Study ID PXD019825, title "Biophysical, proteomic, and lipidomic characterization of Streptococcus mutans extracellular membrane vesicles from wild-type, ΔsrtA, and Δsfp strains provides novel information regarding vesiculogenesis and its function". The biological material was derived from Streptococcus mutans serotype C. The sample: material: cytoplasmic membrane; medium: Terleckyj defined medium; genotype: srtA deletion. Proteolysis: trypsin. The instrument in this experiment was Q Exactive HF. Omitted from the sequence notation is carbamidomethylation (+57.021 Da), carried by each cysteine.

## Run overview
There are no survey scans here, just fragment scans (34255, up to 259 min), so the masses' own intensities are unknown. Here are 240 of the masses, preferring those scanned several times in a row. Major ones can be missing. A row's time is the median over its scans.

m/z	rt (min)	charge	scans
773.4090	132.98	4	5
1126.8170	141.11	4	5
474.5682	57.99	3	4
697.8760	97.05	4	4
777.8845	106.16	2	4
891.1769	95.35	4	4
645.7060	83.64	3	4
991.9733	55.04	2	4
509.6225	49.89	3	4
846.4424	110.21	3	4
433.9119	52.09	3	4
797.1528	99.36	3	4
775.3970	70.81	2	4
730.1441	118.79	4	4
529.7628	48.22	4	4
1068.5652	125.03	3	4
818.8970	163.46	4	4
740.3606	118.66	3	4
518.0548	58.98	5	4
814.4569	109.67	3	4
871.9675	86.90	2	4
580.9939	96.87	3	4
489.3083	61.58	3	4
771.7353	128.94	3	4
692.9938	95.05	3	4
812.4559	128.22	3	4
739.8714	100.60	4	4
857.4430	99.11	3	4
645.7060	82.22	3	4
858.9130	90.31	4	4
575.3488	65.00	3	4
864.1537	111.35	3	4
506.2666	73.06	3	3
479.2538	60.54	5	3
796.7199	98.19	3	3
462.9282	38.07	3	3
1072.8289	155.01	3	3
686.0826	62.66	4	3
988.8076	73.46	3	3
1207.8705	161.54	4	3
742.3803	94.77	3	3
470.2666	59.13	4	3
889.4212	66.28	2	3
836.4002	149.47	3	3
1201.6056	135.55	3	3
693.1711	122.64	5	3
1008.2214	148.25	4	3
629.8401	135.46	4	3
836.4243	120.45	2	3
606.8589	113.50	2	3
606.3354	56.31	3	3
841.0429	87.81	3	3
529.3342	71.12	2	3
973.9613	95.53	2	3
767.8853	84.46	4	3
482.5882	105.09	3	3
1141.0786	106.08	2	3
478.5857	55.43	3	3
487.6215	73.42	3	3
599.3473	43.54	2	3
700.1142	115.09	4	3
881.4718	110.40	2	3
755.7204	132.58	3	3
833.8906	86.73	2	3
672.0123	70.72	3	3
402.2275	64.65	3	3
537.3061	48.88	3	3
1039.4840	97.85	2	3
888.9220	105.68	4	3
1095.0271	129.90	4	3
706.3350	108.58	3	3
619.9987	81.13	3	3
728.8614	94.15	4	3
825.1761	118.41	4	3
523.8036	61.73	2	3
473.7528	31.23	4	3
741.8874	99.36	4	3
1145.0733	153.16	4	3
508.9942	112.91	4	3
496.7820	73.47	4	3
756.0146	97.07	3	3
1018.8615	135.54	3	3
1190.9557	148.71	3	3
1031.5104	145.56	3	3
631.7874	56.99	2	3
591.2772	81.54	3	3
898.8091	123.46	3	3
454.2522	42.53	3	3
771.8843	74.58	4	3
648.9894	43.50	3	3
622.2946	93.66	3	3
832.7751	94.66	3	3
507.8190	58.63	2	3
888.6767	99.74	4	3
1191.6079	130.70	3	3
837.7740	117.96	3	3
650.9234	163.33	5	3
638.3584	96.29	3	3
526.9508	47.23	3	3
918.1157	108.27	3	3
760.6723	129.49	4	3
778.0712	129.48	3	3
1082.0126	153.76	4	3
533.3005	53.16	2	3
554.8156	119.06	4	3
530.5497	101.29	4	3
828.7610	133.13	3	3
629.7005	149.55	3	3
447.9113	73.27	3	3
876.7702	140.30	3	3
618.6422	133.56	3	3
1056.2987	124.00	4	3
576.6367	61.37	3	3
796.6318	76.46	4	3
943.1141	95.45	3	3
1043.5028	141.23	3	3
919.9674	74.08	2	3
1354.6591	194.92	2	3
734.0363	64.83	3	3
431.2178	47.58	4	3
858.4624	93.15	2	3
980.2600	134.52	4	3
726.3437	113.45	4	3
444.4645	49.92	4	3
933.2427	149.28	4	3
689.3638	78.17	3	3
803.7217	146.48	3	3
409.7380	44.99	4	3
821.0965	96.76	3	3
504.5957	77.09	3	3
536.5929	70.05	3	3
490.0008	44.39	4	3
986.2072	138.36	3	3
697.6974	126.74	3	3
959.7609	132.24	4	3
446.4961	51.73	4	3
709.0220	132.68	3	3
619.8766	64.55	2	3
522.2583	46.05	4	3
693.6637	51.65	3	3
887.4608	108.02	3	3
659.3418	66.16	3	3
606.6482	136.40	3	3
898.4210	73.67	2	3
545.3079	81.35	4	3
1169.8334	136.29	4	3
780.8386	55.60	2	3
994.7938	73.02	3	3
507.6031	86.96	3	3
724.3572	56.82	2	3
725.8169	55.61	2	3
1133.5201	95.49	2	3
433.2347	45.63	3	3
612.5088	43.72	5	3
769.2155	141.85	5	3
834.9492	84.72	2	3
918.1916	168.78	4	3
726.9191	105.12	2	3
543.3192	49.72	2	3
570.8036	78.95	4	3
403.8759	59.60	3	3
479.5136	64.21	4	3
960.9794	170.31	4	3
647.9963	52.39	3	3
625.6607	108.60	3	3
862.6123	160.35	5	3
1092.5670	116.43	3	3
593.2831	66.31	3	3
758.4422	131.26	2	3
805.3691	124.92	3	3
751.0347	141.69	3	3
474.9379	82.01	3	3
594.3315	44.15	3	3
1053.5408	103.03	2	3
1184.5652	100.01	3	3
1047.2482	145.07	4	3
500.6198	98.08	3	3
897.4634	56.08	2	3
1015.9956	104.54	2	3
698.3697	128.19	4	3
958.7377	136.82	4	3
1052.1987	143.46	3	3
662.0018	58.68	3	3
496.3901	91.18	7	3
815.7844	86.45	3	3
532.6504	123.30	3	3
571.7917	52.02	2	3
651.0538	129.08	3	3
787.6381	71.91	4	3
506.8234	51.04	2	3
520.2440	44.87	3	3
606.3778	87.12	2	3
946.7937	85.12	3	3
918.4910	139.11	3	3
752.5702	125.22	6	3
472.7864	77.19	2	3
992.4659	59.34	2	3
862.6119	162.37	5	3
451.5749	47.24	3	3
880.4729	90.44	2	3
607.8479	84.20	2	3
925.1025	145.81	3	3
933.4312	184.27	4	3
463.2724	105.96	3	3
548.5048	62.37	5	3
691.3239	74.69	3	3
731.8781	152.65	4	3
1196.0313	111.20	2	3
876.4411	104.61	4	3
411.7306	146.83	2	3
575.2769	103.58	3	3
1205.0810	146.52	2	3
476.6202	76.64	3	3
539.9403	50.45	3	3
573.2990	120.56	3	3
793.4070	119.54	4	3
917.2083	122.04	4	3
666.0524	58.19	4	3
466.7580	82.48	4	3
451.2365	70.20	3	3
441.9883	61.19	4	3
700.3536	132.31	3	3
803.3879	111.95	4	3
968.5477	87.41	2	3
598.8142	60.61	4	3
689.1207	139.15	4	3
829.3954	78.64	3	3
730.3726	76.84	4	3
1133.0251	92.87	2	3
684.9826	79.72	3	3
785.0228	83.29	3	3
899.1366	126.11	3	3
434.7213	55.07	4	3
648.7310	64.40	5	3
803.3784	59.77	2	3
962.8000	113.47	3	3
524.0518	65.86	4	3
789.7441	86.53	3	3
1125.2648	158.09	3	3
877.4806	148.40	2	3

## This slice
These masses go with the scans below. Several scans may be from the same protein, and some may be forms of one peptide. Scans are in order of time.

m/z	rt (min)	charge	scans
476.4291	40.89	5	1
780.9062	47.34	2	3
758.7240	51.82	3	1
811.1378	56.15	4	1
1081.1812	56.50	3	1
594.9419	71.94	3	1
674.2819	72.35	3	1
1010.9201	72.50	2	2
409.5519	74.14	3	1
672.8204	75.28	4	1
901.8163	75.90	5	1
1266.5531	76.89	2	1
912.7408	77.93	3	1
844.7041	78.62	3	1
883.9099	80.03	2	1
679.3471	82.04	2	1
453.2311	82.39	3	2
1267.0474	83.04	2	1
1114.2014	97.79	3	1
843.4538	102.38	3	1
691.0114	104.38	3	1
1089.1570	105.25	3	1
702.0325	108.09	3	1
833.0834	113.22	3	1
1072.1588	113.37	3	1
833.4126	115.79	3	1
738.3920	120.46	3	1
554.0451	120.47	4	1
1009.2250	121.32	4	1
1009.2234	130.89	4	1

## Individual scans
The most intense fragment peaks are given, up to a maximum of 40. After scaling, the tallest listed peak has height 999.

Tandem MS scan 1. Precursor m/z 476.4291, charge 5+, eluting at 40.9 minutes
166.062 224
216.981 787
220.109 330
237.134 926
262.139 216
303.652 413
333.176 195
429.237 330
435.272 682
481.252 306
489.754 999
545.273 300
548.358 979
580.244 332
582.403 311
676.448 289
Best match: VHYYHADSGELQVNRFEADK (0.90)
What each peak is: 237.134 b2+, 262.139 y2+, 333.176 y3+, 489.754 y8++, 545.273 y9-NH3++, 580.244 b10++

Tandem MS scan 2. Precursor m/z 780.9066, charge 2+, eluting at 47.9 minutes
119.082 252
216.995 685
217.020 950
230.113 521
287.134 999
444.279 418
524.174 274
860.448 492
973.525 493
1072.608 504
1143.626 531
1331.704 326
Best match: TQGMAVITSNNPSLK (0.99)
What each peak is: 230.113 b2+, 287.134 b3+, 444.279 y4+, 860.448 y8+, 973.525 y9+, 1072.608 y10+, 1143.626 y11+, 1331.704 y13+

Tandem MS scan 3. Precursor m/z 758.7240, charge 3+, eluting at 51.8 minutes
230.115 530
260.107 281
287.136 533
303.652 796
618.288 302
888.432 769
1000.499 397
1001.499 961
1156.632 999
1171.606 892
Best match: TQGMAVITSNNPSLKLNQNDK isolated at M+1 (0.55); else anything else (0.45)
What each peak is: 230.115 b2+, 260.107 int GMA, 287.136 b3+, 618.288 y5+, 1156.632 y10+

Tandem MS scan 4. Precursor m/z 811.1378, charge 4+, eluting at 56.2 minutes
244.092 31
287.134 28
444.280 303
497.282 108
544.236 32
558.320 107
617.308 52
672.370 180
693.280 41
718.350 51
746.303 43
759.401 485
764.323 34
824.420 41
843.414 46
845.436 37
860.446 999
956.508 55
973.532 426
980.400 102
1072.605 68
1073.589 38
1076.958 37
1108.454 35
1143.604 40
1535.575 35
Relative to scan 2, the neutral mass is about 1680.72 Da heavier. Recurring here: that scan's y4+, y8+, y9+ and y10+.
Best match: YGTGANEATDQGSEATKTQGMAVITSNNPSLK (0.90)
What each peak is: 244.092 int NE, 287.134 int TQG, 444.280 y4+, 558.320 y5+, 672.370 y6+, 693.280 b7+, 746.303 b8-H2O+, 759.401 y7+, 764.323 b8+, 843.414 y8-NH3+, 860.446 y8+, 956.508 y9-NH3+, 973.532 y9+, 980.400 b10+, 1072.605 y10+, 1076.958 b22-NH3++, 1108.454 b11+

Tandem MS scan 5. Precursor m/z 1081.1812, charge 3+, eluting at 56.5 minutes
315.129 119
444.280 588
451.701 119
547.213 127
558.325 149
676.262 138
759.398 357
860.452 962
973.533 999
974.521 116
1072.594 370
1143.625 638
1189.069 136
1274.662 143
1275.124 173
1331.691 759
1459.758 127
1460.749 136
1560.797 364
Same neutral mass as scan 4, at another charge and at about the same time. Shared peaks include that scan's y4+, y5+, y7+, y8+, y9+ and y10+.
Best match: YGTGANEATDQGSEATKTQGMAVITSNNPSLK (0.90)
What each peak is: 315.129 int ANE, 444.280 y4+, 547.213 b6-NH3+, 558.325 y5+, 676.262 b7-NH3+, 759.398 y7+, 860.452 y8+, 973.533 y9+, 1072.594 y10+, 1143.625 y11+, 1189.069 y23++, 1274.662 y12+, 1275.124 y25++, 1331.691 y13+, 1459.758 y14+, 1460.749 y14+ iso1, 1560.797 y15+

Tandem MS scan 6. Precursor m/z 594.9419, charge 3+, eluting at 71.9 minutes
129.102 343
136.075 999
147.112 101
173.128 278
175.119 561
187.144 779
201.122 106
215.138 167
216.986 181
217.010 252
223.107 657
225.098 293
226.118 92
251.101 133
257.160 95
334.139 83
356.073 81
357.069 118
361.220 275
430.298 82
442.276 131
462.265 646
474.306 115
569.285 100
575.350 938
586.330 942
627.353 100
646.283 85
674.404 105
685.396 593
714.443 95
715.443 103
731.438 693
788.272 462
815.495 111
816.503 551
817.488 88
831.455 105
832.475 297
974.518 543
Best match: SHM[Oxidation]DWDYTGVLTSVR (0.99)
What each peak is: 136.075 immonium Y, 175.119 y1+, 187.144 int LT-CO, 215.138 int LT, 225.098 b2+, 257.160 y2-NH3+, 361.220 y3+, 462.265 y4+, 575.350 y5+, 731.438 y7+, 788.272 b6+, 832.475 y8+

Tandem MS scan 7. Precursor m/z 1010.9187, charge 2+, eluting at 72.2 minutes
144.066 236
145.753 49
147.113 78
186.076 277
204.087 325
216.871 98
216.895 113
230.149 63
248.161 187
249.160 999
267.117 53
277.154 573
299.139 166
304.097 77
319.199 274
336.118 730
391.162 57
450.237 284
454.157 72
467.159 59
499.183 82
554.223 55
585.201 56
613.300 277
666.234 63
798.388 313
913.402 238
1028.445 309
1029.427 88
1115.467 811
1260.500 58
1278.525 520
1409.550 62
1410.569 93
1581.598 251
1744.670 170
Best match: LYYGDMYSDDGQYMATK (0.99)
What each peak is: 147.113 y1+, 230.149 y2-H2O+, 248.161 y2+, 249.160 a2+, 277.154 b2+, 304.097 int GDM, 319.199 y3+, 336.118 int YGD, 450.237 y4+, 467.159 int YGDM, 499.183 int YYGD, 613.300 y5+, 798.388 y7+, 913.402 y8+, 1028.445 y9+, 1115.467 y10+, 1260.500 y11-H2O+, 1278.525 y11+, 1409.550 y12+, 1581.598 y14+, 1744.670 y15+

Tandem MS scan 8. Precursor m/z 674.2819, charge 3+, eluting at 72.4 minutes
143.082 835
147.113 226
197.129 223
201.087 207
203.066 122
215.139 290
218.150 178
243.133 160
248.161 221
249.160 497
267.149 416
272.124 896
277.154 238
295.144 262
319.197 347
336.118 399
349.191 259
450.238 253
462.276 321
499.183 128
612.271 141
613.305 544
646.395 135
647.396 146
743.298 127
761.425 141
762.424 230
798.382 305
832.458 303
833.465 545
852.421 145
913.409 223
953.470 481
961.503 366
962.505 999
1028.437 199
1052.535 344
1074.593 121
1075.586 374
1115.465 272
The same neutral mass as scan 7, at another charge and at about the same time. Shared peaks include that scan's y2+, y3+, y4+, y5+, y7+, y8+, y9+ and y10+.
Best match: LYYGDMYSDDGQYMATK (0.99)
What each peak is: 147.113 y1+, 248.161 y2+, 249.160 a2+, 277.154 b2+, 319.197 y3+, 336.118 int YGD, 450.238 y4+, 499.183 int YYGD, 612.271 b5+, 613.305 y5+, 798.382 y7+, 913.409 y8+, 1028.437 y9+, 1115.465 y10+
Further peaks fit a co-eluting peptide: AAEIEADAILMAK/2 at m/z 673.36, with 143.082 b2+, 218.150 y2+, 272.124 b3+, 349.191 y3+, 462.276 y4+, 646.395 y6+, 761.425 y7+, 832.458 y8+, 961.503 y9+, 1074.593 y10+

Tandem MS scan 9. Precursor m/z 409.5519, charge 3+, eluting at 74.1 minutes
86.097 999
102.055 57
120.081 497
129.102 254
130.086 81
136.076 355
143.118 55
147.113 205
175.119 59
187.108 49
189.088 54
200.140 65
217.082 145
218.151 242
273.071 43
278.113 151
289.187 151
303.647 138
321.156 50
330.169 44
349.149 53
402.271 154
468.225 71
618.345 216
Best match: YGGAFLSELAAK (0.99)
What each peak is: 86.097 immonium L/I, 102.055 immonium E, 120.081 immonium F, 129.102 y1-H2O+, 130.086 y1-NH3+, 136.076 immonium Y, 147.113 y1+, 189.088 int SE-CO, 200.140 y2-H2O+, 217.082 int SE, 218.151 y2+, 278.113 b3+, 289.187 y3+, 321.156 a4+, 349.149 b4+, 402.271 y4+, 618.345 y6+

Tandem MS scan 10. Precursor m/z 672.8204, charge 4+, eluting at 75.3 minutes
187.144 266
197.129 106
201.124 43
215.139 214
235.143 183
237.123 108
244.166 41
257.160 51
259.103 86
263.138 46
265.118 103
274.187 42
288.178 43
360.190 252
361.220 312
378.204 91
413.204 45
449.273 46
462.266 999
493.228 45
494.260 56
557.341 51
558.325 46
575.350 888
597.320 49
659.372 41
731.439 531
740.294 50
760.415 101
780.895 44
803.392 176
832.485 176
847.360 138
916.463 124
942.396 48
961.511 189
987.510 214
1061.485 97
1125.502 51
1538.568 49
Compared with scan 6, this peptide measures about 905.45 Da heavier. The peaks in common include scan 6's y3+, y4+, y5+, y7+ and y8+.
Best match: ITYVEGDKSHM[Oxidation]DWDYTGVLTSVR (0.90)
What each peak is: 187.144 a2+, 197.129 b2-H2O+, 215.139 b2+, 235.143 int YV-CO, 237.123 int TY-CO, 257.160 y2-NH3+, 263.138 int YV, 265.118 int TY, 274.187 y2+, 288.178 y5++, 360.190 b3-H2O+, 361.220 y3+, 378.204 b3+, 462.266 y4+, 493.228 int TYVE, 557.341 y5-H2O+, 558.325 y5-NH3+, 575.350 y5+, 731.439 y7+, 832.485 y8+, 847.360 b14++

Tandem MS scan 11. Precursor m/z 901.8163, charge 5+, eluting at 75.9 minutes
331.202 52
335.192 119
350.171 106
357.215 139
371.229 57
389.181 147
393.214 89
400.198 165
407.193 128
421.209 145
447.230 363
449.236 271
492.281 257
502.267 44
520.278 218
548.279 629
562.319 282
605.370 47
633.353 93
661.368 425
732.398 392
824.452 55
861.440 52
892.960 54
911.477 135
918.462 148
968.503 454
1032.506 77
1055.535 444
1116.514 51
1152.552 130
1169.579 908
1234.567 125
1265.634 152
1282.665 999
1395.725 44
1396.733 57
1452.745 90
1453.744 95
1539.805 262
Best match: VHYYHADSGELQVNRFEADKDGNWYYLDSNGEALTGSQR (0.90)
What each peak is: 400.198 b3+, 447.230 y4+, 548.279 y5+, 661.368 y6+, 732.398 y7+, 861.440 y8+, 918.462 y9+, 1032.506 y10+, 1116.514 b19++, 1234.567 y12+
Further peaks fit a co-eluting peptide: VYSGILNSGSYVLNTSK/2 at m/z 901.47, with 335.192 y3+, 350.171 b3+, 407.193 b4+, 449.236 y4+, 520.278 b5+, 562.319 y5+, 824.452 y7+, 911.477 y8+, 968.503 y9+, 1055.535 y10+, 1169.579 y11+, 1282.665 y12+, 1539.805 y15+

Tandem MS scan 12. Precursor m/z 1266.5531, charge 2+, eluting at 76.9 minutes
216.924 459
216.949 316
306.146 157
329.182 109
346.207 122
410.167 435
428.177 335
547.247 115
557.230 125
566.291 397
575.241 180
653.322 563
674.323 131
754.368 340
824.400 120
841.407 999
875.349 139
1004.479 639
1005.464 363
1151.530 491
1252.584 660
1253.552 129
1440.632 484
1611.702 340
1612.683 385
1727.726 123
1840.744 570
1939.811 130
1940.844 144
Best match: EASTGFVNDGNGMTFYSTSGYQAK (0.90)
What each peak is: 306.146 int TGF, 329.182 y3-NH3+, 346.207 y3+, 428.177 b5-H2O+, 566.291 y5+, 575.241 b6-H2O+, 653.322 y6+, 754.368 y7+, 841.407 y8+, 1151.530 y10+, 1252.584 y11+, 1440.632 y13+, 1611.702 y15+

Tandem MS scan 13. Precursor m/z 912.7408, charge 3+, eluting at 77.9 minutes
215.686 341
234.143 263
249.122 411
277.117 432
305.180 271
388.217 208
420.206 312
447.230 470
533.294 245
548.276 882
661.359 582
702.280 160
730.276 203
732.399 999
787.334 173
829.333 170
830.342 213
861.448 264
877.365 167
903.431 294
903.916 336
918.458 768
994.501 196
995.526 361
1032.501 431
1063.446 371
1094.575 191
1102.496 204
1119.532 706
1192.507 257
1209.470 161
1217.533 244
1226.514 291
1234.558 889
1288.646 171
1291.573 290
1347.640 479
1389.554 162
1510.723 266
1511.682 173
Compared with scan 11, this peptide measures about 1768.84 Da lighter. The peaks in common include that scan's y4+, y5+, y6+, y7+, y8+, y9+, y10+ and y12+.
Best match: FEADKDGNWYYLDSNGEALTGSQR (0.99)
What each peak is: 249.122 a2+, 277.117 b2+, 447.230 y4+, 548.276 y5+, 661.359 y6+, 732.399 y7+, 861.448 y8+, 877.365 b8+, 918.458 y9+, 1032.501 y10+, 1063.446 b9+, 1102.496 y11-NH3+, 1119.532 y11+, 1209.470 b10-NH3+, 1217.533 b22++, 1226.514 b10+, 1234.558 y12+, 1347.640 y13+, 1389.554 b11+, 1510.723 y14+
Further peaks fit a co-eluting peptide: EGDSFGHVYQAVIDASK/2 at m/z 911.93, with 234.143 y2+, 305.180 y3+, 420.206 y4+, 533.294 y5+, 730.276 b7+

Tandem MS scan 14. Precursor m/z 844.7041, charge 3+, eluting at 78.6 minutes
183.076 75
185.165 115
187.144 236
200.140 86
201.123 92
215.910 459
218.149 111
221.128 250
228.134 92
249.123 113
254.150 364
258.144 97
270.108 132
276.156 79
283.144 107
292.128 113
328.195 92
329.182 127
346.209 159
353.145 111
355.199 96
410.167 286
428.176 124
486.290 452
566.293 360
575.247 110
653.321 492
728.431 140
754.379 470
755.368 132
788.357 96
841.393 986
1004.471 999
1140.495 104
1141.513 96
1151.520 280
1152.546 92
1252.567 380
The same neutral mass as scan 12, at another charge, but 2 min later. The peaks in common include that scan's y3+, y5+, y6+, y7+, y8+, y10+ and y11+.
Best match: EASTGFVNDGNGMTFYSTSGYQAK (0.90)
What each peak is: 183.076 b2-H2O+, 200.140 y2-H2O+, 201.123 y2-NH3+, 218.149 y2+, 221.128 int TF-CO, 249.123 int TF, 270.108 b3-H2O+, 292.128 int YQ, 328.195 y3-H2O+, 329.182 y3-NH3+, 346.209 y3+, 428.176 b5-H2O+, 566.293 y5+, 575.247 b6-H2O+, 653.321 y6+, 754.379 y7+, 788.357 b8-H2O+, 841.393 y8+, 1004.471 y9+, 1151.520 y10+, 1252.567 y11+

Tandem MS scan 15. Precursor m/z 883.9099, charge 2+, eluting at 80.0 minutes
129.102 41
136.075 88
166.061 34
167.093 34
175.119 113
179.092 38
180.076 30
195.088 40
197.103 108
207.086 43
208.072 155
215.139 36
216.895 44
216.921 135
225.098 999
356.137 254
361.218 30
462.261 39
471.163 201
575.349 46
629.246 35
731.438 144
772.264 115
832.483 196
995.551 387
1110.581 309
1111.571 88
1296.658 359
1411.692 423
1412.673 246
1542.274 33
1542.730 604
Compared with scan 6, this peptide measures about 16.00 Da lighter. Shared peaks include scan 6's b2+, y1+, y3+, y4+, y5+, y7+ and y8+. Shifted by that mass: that scan's b6+ to 772.264.
Best match: SHMDWDYTGVLTSVR (0.99)
What each peak is: 136.075 immonium Y, 175.119 y1+, 197.103 a2+, 207.086 b2-H2O+, 215.139 int LT, 225.098 b2+, 356.137 b3+, 361.218 y3+, 462.261 y4+, 471.163 b4+, 575.349 y5+, 731.438 y7+, 772.264 b6+, 832.483 y8+, 995.551 y9+, 1110.581 y10+, 1296.658 y11+, 1411.692 y12+, 1542.730 y13+

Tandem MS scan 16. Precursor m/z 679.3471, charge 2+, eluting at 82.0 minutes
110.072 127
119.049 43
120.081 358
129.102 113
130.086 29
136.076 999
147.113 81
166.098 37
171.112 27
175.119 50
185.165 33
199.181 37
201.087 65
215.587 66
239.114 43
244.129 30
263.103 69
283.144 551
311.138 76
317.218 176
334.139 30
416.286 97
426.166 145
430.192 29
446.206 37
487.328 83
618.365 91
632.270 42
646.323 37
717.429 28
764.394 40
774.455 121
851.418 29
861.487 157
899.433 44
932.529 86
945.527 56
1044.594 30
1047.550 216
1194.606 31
Best match: YFDASGVMAVGLK (0.99)
What each peak is: 120.081 immonium F, 129.102 y1-H2O+, 130.086 y1-NH3+, 136.076 immonium Y, 147.113 y1+, 171.112 int AV, 244.129 int SGV, 263.103 int FD, 283.144 a2+, 311.138 b2+, 317.218 y3+, 334.139 int FDA, 416.286 y4+, 426.166 b3+, 487.328 y5+, 618.365 y6+, 717.429 y7+, 774.455 y8+, 861.487 y9+, 932.529 y10+, 1047.550 y11+

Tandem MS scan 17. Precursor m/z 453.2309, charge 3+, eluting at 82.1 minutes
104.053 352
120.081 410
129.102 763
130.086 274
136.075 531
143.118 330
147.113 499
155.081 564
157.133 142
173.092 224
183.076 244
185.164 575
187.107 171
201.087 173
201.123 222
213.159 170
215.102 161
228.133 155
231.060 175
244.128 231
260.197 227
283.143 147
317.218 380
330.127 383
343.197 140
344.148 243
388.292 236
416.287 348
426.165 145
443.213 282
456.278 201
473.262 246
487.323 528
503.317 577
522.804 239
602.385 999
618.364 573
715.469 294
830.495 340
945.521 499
The same neutral mass as scan 16, at another charge and at about the same time. Shared peaks include scan 16's b3+, y1+, y3+, y4+, y5+ and y6+.
Best match: YFDASGVMAVGLK (0.99)
What each peak is: 104.053 immonium M, 120.081 immonium F, 129.102 y1-H2O+, 130.086 y1-NH3+, 136.075 immonium Y, 147.113 y1+, 228.133 int AVG, 244.128 int SGV, 260.197 y2+, 283.143 a2+, 317.218 y3+, 416.287 y4+, 426.165 b3+, 487.323 y5+, 618.364 y6+

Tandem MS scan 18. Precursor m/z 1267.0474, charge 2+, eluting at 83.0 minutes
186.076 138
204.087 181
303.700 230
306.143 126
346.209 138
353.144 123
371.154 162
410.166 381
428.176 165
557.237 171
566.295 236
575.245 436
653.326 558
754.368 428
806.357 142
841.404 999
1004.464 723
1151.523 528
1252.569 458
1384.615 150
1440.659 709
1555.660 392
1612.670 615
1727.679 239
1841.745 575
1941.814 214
Relative to scan 12, the neutral mass is about 0.99 Da heavier. The peaks in common include that scan's y3+, y5+, y6+, y7+, y8+, y10+, y11+ and y13+. Moved by the same mass: that scan's y15+ to 1612.670.
Best match: EASTGFVNDGN[Deamidated]GMTFYSTSGYQAK (0.95)
What each peak is: 306.143 int TGF, 346.209 y3+, 371.154 b4-H2O+, 428.176 b5-H2O+, 566.295 y5+, 575.245 b6-H2O+, 653.326 y6+, 754.368 y7+, 806.357 b8+, 841.404 y8+, 1004.464 y9+, 1151.523 y10+, 1252.569 y11+, 1440.659 y13+, 1555.660 y14+, 1612.670 y15+, 1727.679 y16+, 1841.745 y17+

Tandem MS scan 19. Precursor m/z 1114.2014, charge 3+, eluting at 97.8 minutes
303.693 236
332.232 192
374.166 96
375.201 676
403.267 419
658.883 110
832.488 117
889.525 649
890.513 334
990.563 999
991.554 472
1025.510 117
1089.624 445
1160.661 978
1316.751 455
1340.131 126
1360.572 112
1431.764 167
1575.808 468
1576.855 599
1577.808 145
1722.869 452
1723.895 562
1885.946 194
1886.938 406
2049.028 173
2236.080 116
Best match: NIFATDSQNNWYYFGSDGVAVTGSQTIAGKK isolated at M+1 (0.75); else DIFATDSQNNWYYFGSDGVAVTGSQTIAGKK (0.15)
What each peak is for the leading candidate: 332.232 y3+, 374.166 int TGSQ, 375.201 b3+, 403.267 y4+, 658.883 y14++, 832.488 y8+, 889.525 y9+, 990.563 y10+, 1089.624 y11+, 1160.661 y12+, 1316.751 y14+, 1431.764 y15+, 1575.808 y17+, 1722.869 y18+, 1885.946 y19+, 1886.938 y19+ iso1, 2049.028 y20+

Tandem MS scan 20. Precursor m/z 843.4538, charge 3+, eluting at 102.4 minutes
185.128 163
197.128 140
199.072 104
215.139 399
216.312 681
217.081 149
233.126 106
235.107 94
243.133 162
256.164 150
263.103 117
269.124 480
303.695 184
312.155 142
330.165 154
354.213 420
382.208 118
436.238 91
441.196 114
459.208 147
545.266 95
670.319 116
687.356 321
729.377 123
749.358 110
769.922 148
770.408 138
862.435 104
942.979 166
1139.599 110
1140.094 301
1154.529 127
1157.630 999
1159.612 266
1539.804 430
Best match: EISEILAAYPGNIPVVLHYSNTK (0.90)
What each peak is: 215.139 a2+, 243.133 b2+, 256.164 int LAA, 269.124 int PGN, 312.155 b3-H2O+, 330.165 b3+, 382.208 int PGNI, 441.196 b4-H2O+, 459.208 b4+, 749.358 y6+, 769.922 y14++, 862.435 y7+, 1157.630 y10+

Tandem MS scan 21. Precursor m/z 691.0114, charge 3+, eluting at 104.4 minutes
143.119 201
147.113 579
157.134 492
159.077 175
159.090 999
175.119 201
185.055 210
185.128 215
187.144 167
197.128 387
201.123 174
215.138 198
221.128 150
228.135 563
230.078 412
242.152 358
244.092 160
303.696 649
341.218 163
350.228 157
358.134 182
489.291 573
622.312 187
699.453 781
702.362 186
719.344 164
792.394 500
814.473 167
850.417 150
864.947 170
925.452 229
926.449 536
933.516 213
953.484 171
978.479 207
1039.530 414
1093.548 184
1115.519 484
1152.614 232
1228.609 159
Best match: DNQLQMILHQLDSASTEK (0.90)
What each peak is: 147.113 y1+, 230.078 b2+, 358.134 b3+, 622.312 y6+, 792.394 y14-NH3++, 850.417 y8+, 978.479 y9+, 1093.548 b9+, 1115.519 y10+, 1228.609 y11+

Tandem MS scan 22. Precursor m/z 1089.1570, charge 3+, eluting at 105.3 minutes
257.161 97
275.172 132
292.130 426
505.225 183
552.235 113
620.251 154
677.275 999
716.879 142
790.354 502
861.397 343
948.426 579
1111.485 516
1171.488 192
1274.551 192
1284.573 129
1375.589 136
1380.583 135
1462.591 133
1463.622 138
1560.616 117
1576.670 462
Best match: unknown

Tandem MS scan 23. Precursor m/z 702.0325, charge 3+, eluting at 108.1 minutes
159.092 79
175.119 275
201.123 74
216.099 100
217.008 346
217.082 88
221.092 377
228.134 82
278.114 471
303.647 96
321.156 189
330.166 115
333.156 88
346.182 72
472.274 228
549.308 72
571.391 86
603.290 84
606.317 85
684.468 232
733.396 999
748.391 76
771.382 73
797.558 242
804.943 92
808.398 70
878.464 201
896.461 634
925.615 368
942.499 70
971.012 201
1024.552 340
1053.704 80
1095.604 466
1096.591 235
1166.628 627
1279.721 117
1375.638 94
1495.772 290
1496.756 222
Against scan 9, the neutral mass is about 877.44 Da heavier. Shared peaks include that scan's b3+. Moved by the same mass: scan 9's y1+ to 1024.552 (y8+ here), y2+ to 1095.604 (y9+ here), y3+ to 1166.628 (y10+ here), y4+ to 1279.721 (y11+ here), y6+ to 1495.772 (y13+ here).
Best match: YGGAFLSELAAKYPSIFNR (0.99)
What each peak is: 175.119 y1+, 201.123 int LS, 217.082 int SE, 221.092 b2+, 278.114 b3+, 330.166 int LSE, 333.156 int GGAF, 549.308 y4+, 733.396 y6+, 748.391 y13++, 804.943 y14++, 878.464 y15++, 896.461 y7+, 942.499 y17++, 971.012 y18++, 1024.552 y8+, 1095.604 y9+, 1166.628 y10+, 1279.721 y11+, 1495.772 y13+

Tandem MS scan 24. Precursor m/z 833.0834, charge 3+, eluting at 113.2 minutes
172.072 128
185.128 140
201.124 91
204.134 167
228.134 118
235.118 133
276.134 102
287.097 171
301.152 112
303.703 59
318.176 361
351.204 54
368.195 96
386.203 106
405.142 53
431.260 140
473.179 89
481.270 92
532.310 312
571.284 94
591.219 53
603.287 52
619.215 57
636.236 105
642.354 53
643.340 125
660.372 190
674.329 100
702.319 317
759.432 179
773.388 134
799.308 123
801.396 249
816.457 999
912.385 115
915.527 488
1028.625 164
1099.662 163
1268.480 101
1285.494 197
Best match: NGDWYYLNSDGIALVGVQTINGK (0.99)
What each peak is: 172.072 b2+, 185.128 int IA, 204.134 y2+, 228.134 int LN, 287.097 b3+, 301.152 y3-NH3+, 318.176 y3+, 386.203 int GVQT, 431.260 y4+, 473.179 b4+, 532.310 y5+, 619.215 b5-NH3+, 636.236 b5+, 642.354 y6-H2O+, 643.340 y6-NH3+, 660.372 y6+, 759.432 y7+, 799.308 b6+, 816.457 y8+, 912.385 b7+, 915.527 y9+, 1028.625 y10+, 1099.662 y11+, 1268.480 b11-NH3+, 1285.494 b11+

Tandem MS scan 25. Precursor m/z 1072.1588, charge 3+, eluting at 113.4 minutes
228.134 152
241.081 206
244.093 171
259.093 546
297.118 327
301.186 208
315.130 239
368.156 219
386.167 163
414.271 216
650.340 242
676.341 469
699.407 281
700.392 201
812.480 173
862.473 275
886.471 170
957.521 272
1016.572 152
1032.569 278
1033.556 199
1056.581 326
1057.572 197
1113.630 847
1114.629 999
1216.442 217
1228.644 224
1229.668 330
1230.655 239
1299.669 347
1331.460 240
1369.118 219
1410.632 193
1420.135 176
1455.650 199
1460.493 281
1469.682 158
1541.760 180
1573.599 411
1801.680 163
Best match: DIFATDSQNN[Deamidated]WYYFGSDGVAVTGSQTIAGK isolated at M+1 (0.20); else DIFATDSQN[Deamidated]NWYYFGSDGVAVTGSQTIAGK isolated at M+1 (0.20); else DIFATDSQ[Deamidated]NNWYYFGSDGVAVTGSQTIAGK isolated at M+1 (0.05); else anything else (0.55)
What each peak is for the leading candidate: 228.134 int GVA, 862.473 y9+, 1032.569 y11+, 1113.630 y12-H2O+, 1114.629 y12-NH3+, 1410.632 y27-H2O++

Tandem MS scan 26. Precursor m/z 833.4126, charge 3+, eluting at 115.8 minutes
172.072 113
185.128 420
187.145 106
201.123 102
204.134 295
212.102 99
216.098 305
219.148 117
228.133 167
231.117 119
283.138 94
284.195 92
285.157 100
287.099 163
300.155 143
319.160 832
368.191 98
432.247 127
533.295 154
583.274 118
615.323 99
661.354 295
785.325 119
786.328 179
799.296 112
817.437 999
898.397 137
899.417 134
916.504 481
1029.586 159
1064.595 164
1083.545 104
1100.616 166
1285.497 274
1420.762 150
Compared with scan 24, this peptide measures about 0.99 Da heavier. Recurring here: scan 24's b2+, b3+, b6+, b11+ and y2+. Shifted by that mass: scan 24's y3+ to 319.160, y4+ to 432.247, y5+ to 533.295, y6+ to 661.354, y8+ to 817.437.
Best match: NGDWYYLNSDGIALVGVQTIN[Deamidated]GK (0.99)
What each peak is: 172.072 b2+, 185.128 int IA, 204.134 y2+, 228.133 int LN, 284.195 int ALV, 285.157 int GVQ, 287.099 b3+, 319.160 y3+, 432.247 y4+, 533.295 y5+, 661.354 y6+, 799.296 b6+, 817.437 y8+, 916.504 y9+, 1029.586 y10+, 1100.616 y11+, 1285.497 b11+

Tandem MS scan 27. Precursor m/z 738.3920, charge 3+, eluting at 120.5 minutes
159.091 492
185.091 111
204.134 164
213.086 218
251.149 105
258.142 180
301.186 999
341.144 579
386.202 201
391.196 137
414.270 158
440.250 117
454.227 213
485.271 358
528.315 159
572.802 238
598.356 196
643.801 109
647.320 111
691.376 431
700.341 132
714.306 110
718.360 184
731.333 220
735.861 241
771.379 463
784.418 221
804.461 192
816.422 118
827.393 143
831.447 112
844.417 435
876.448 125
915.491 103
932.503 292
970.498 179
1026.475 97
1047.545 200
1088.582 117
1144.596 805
Best match: SGIQVIADWVPDQIYNLPGK (0.99)
What each peak is: 159.091 immonium W, 185.091 int PD-CO, 204.134 y2+, 213.086 int PD, 258.142 b3+, 301.186 y3+, 341.144 int PDQ, 386.202 b4+, 391.196 int IYN, 414.270 y4+, 454.227 int PDQI, 485.271 b5+, 528.315 y5+, 572.802 y10++, 598.356 b6+, 691.376 y6+, 731.333 int PDQIYN, 784.418 b8+, 804.461 y7+, 915.491 y8-NH3+, 970.498 b9+, 1047.545 y9+, 1144.596 y10+
Further peaks fit a co-eluting peptide: HLEFFNTHPYIAAPILGVTLALEEEK/4 at m/z 738.89, with 251.149 b2+, 647.320 y5+, 718.360 y6+, 831.447 y7+, 1026.475 b8+, 1088.582 y10+

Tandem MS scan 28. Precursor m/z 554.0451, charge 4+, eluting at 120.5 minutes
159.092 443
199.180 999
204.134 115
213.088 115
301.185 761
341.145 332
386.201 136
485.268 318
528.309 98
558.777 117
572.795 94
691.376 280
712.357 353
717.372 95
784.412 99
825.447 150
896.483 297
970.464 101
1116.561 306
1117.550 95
The same neutral mass as scan 27, at another charge and at about the same time. Recurring here: scan 27's b4+, b5+, b8+, y2+, y3+, y5+, y6+ and y10++.
Best match: SGIQVIADWVPDQIYNLPGK (0.90)
What each peak is: 159.092 immonium W, 204.134 y2+, 301.185 y3+, 341.145 int PDQ, 386.201 b4+, 485.268 b5+, 528.309 y5+, 572.795 y10++, 691.376 y6+, 784.412 b8+

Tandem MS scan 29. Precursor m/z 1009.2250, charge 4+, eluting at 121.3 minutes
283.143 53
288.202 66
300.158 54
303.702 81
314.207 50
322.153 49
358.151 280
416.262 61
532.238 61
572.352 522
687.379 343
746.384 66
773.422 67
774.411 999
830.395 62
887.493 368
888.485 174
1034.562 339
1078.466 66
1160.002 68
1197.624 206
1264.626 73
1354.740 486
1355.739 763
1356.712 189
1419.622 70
Best match: GNWYYFDNNGHMVYGLQHLNGEVQYFLSN[Deamidated]GVQLR (0.90)
What each peak is: 288.202 y2+, 358.151 b3+, 416.262 y3+, 572.352 y5+, 687.379 y6+, 774.411 y7+, 887.493 y8+, 1034.562 y9+, 1197.624 y10+

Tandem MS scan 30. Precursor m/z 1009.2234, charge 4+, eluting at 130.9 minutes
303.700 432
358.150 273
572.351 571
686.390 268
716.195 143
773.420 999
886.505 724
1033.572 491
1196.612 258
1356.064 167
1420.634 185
Best match: GNWYYFDNN[Deamidated]GHMVYGLQHLNGEVQYFLSNGVQLR (0.25); else GNWYYFDNNGHMVYGLQHLN[Deamidated]GEVQYFLSNGVQLR (0.25); else anything else (0.50)
What each peak is for the leading candidate: 358.150 b3+, 572.351 y5+, 686.390 y6+, 773.420 y7+, 886.505 y8+, 1033.572 y9+

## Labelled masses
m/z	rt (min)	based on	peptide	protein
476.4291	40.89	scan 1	VHYYHADSGELQVNRFEADK	gtfD
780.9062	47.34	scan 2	TQGMAVITSNNPSLK	gtfD
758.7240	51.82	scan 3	TQGMAVITSNNPSLKLNQNDK isolated at M+1 (uncertain)	gtfD, if the peptide is right
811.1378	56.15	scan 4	YGTGANEATDQGSEATKTQGMAVITSNNPSLK	gtfD
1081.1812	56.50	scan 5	YGTGANEATDQGSEATKTQGMAVITSNNPSLK	gtfD
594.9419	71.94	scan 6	SHM[Oxidation]DWDYTGVLTSVR	gtfD
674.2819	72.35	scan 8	LYYGDMYSDDGQYMATK	gtfD
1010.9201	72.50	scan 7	LYYGDMYSDDGQYMATK	gtfD
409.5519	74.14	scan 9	YGGAFLSELAAK	gtfD
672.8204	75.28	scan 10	ITYVEGDKSHM[Oxidation]DWDYTGVLTSVR	gtfD
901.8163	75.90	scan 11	VHYYHADSGELQVNRFEADKDGNWYYLDSNGEALTGSQR	gtfD
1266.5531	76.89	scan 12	EASTGFVNDGNGMTFYSTSGYQAK	gtfD
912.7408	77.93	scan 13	FEADKDGNWYYLDSNGEALTGSQR	gtfD
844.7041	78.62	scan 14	EASTGFVNDGNGMTFYSTSGYQAK	gtfD
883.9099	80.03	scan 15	SHMDWDYTGVLTSVR	gtfD
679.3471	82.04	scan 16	YFDASGVMAVGLK	gtfD
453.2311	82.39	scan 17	YFDASGVMAVGLK	gtfD
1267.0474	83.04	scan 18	EASTGFVNDGN[Deamidated]GMTFYSTSGYQAK	gtfD
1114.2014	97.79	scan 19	NIFATDSQNNWYYFGSDGVAVTGSQTIAGKK isolated at M+1 (uncertain)	-
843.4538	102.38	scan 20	EISEILAAYPGNIPVVLHYSNTK	DNA polymerase III subunit alpha (A0AAX1K3L9)
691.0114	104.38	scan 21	DNQLQMILHQLDSASTEK	DNA polymerase III subunit alpha (A0AAX1K3L9)
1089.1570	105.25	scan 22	unknown	-
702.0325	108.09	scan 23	YGGAFLSELAAKYPSIFNR	gtfD
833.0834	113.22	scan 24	NGDWYYLNSDGIALVGVQTINGK	gtfD
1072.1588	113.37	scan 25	DIFATDSQNN[Deamidated]WYYFGSDGVAVTGSQTIAGK isolated at M+1 (only a guess)	gtfD (or a close relative), if the peptide is right
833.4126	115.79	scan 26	NGDWYYLNSDGIALVGVQTIN[Deamidated]GK	gtfD
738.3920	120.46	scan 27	SGIQVIADWVPDQIYNLPGK	gtfD
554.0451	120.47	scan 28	SGIQVIADWVPDQIYNLPGK	gtfD
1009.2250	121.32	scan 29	GNWYYFDNNGHMVYGLQHLNGEVQYFLSN[Deamidated]GVQLR	gtfD
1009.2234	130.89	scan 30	GNWYYFDNN[Deamidated]GHMVYGLQHLNGEVQYFLSNGVQLR (only a guess)	gtfD, if the peptide is right

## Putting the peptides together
- Scans 1, 2, 4, 5, 6, 7, 8, 9, 10, 11, 12, 13, 14, 15, 16, 17, 18, 23, 24, 26, 27, 28 and 29: 15 peptides of Glucosyltransferase-S (gtfD, P49331). These scans cover residues 653-669, 695-749, 953-972, 1012-1030, 1093-1116, 1125-1158, 1194-1206, 1254-1276 and 1362-1400 of its 1462 residues. Scans 3, 25 and 30 may belong here too.
- Scans 20 and 21: 2 peptides of DNA polymerase III subunit alpha (IGS65_002345, A0AAX1K3L9). These scans cover residues 952-969 and 982-1004 of its 1034 residues.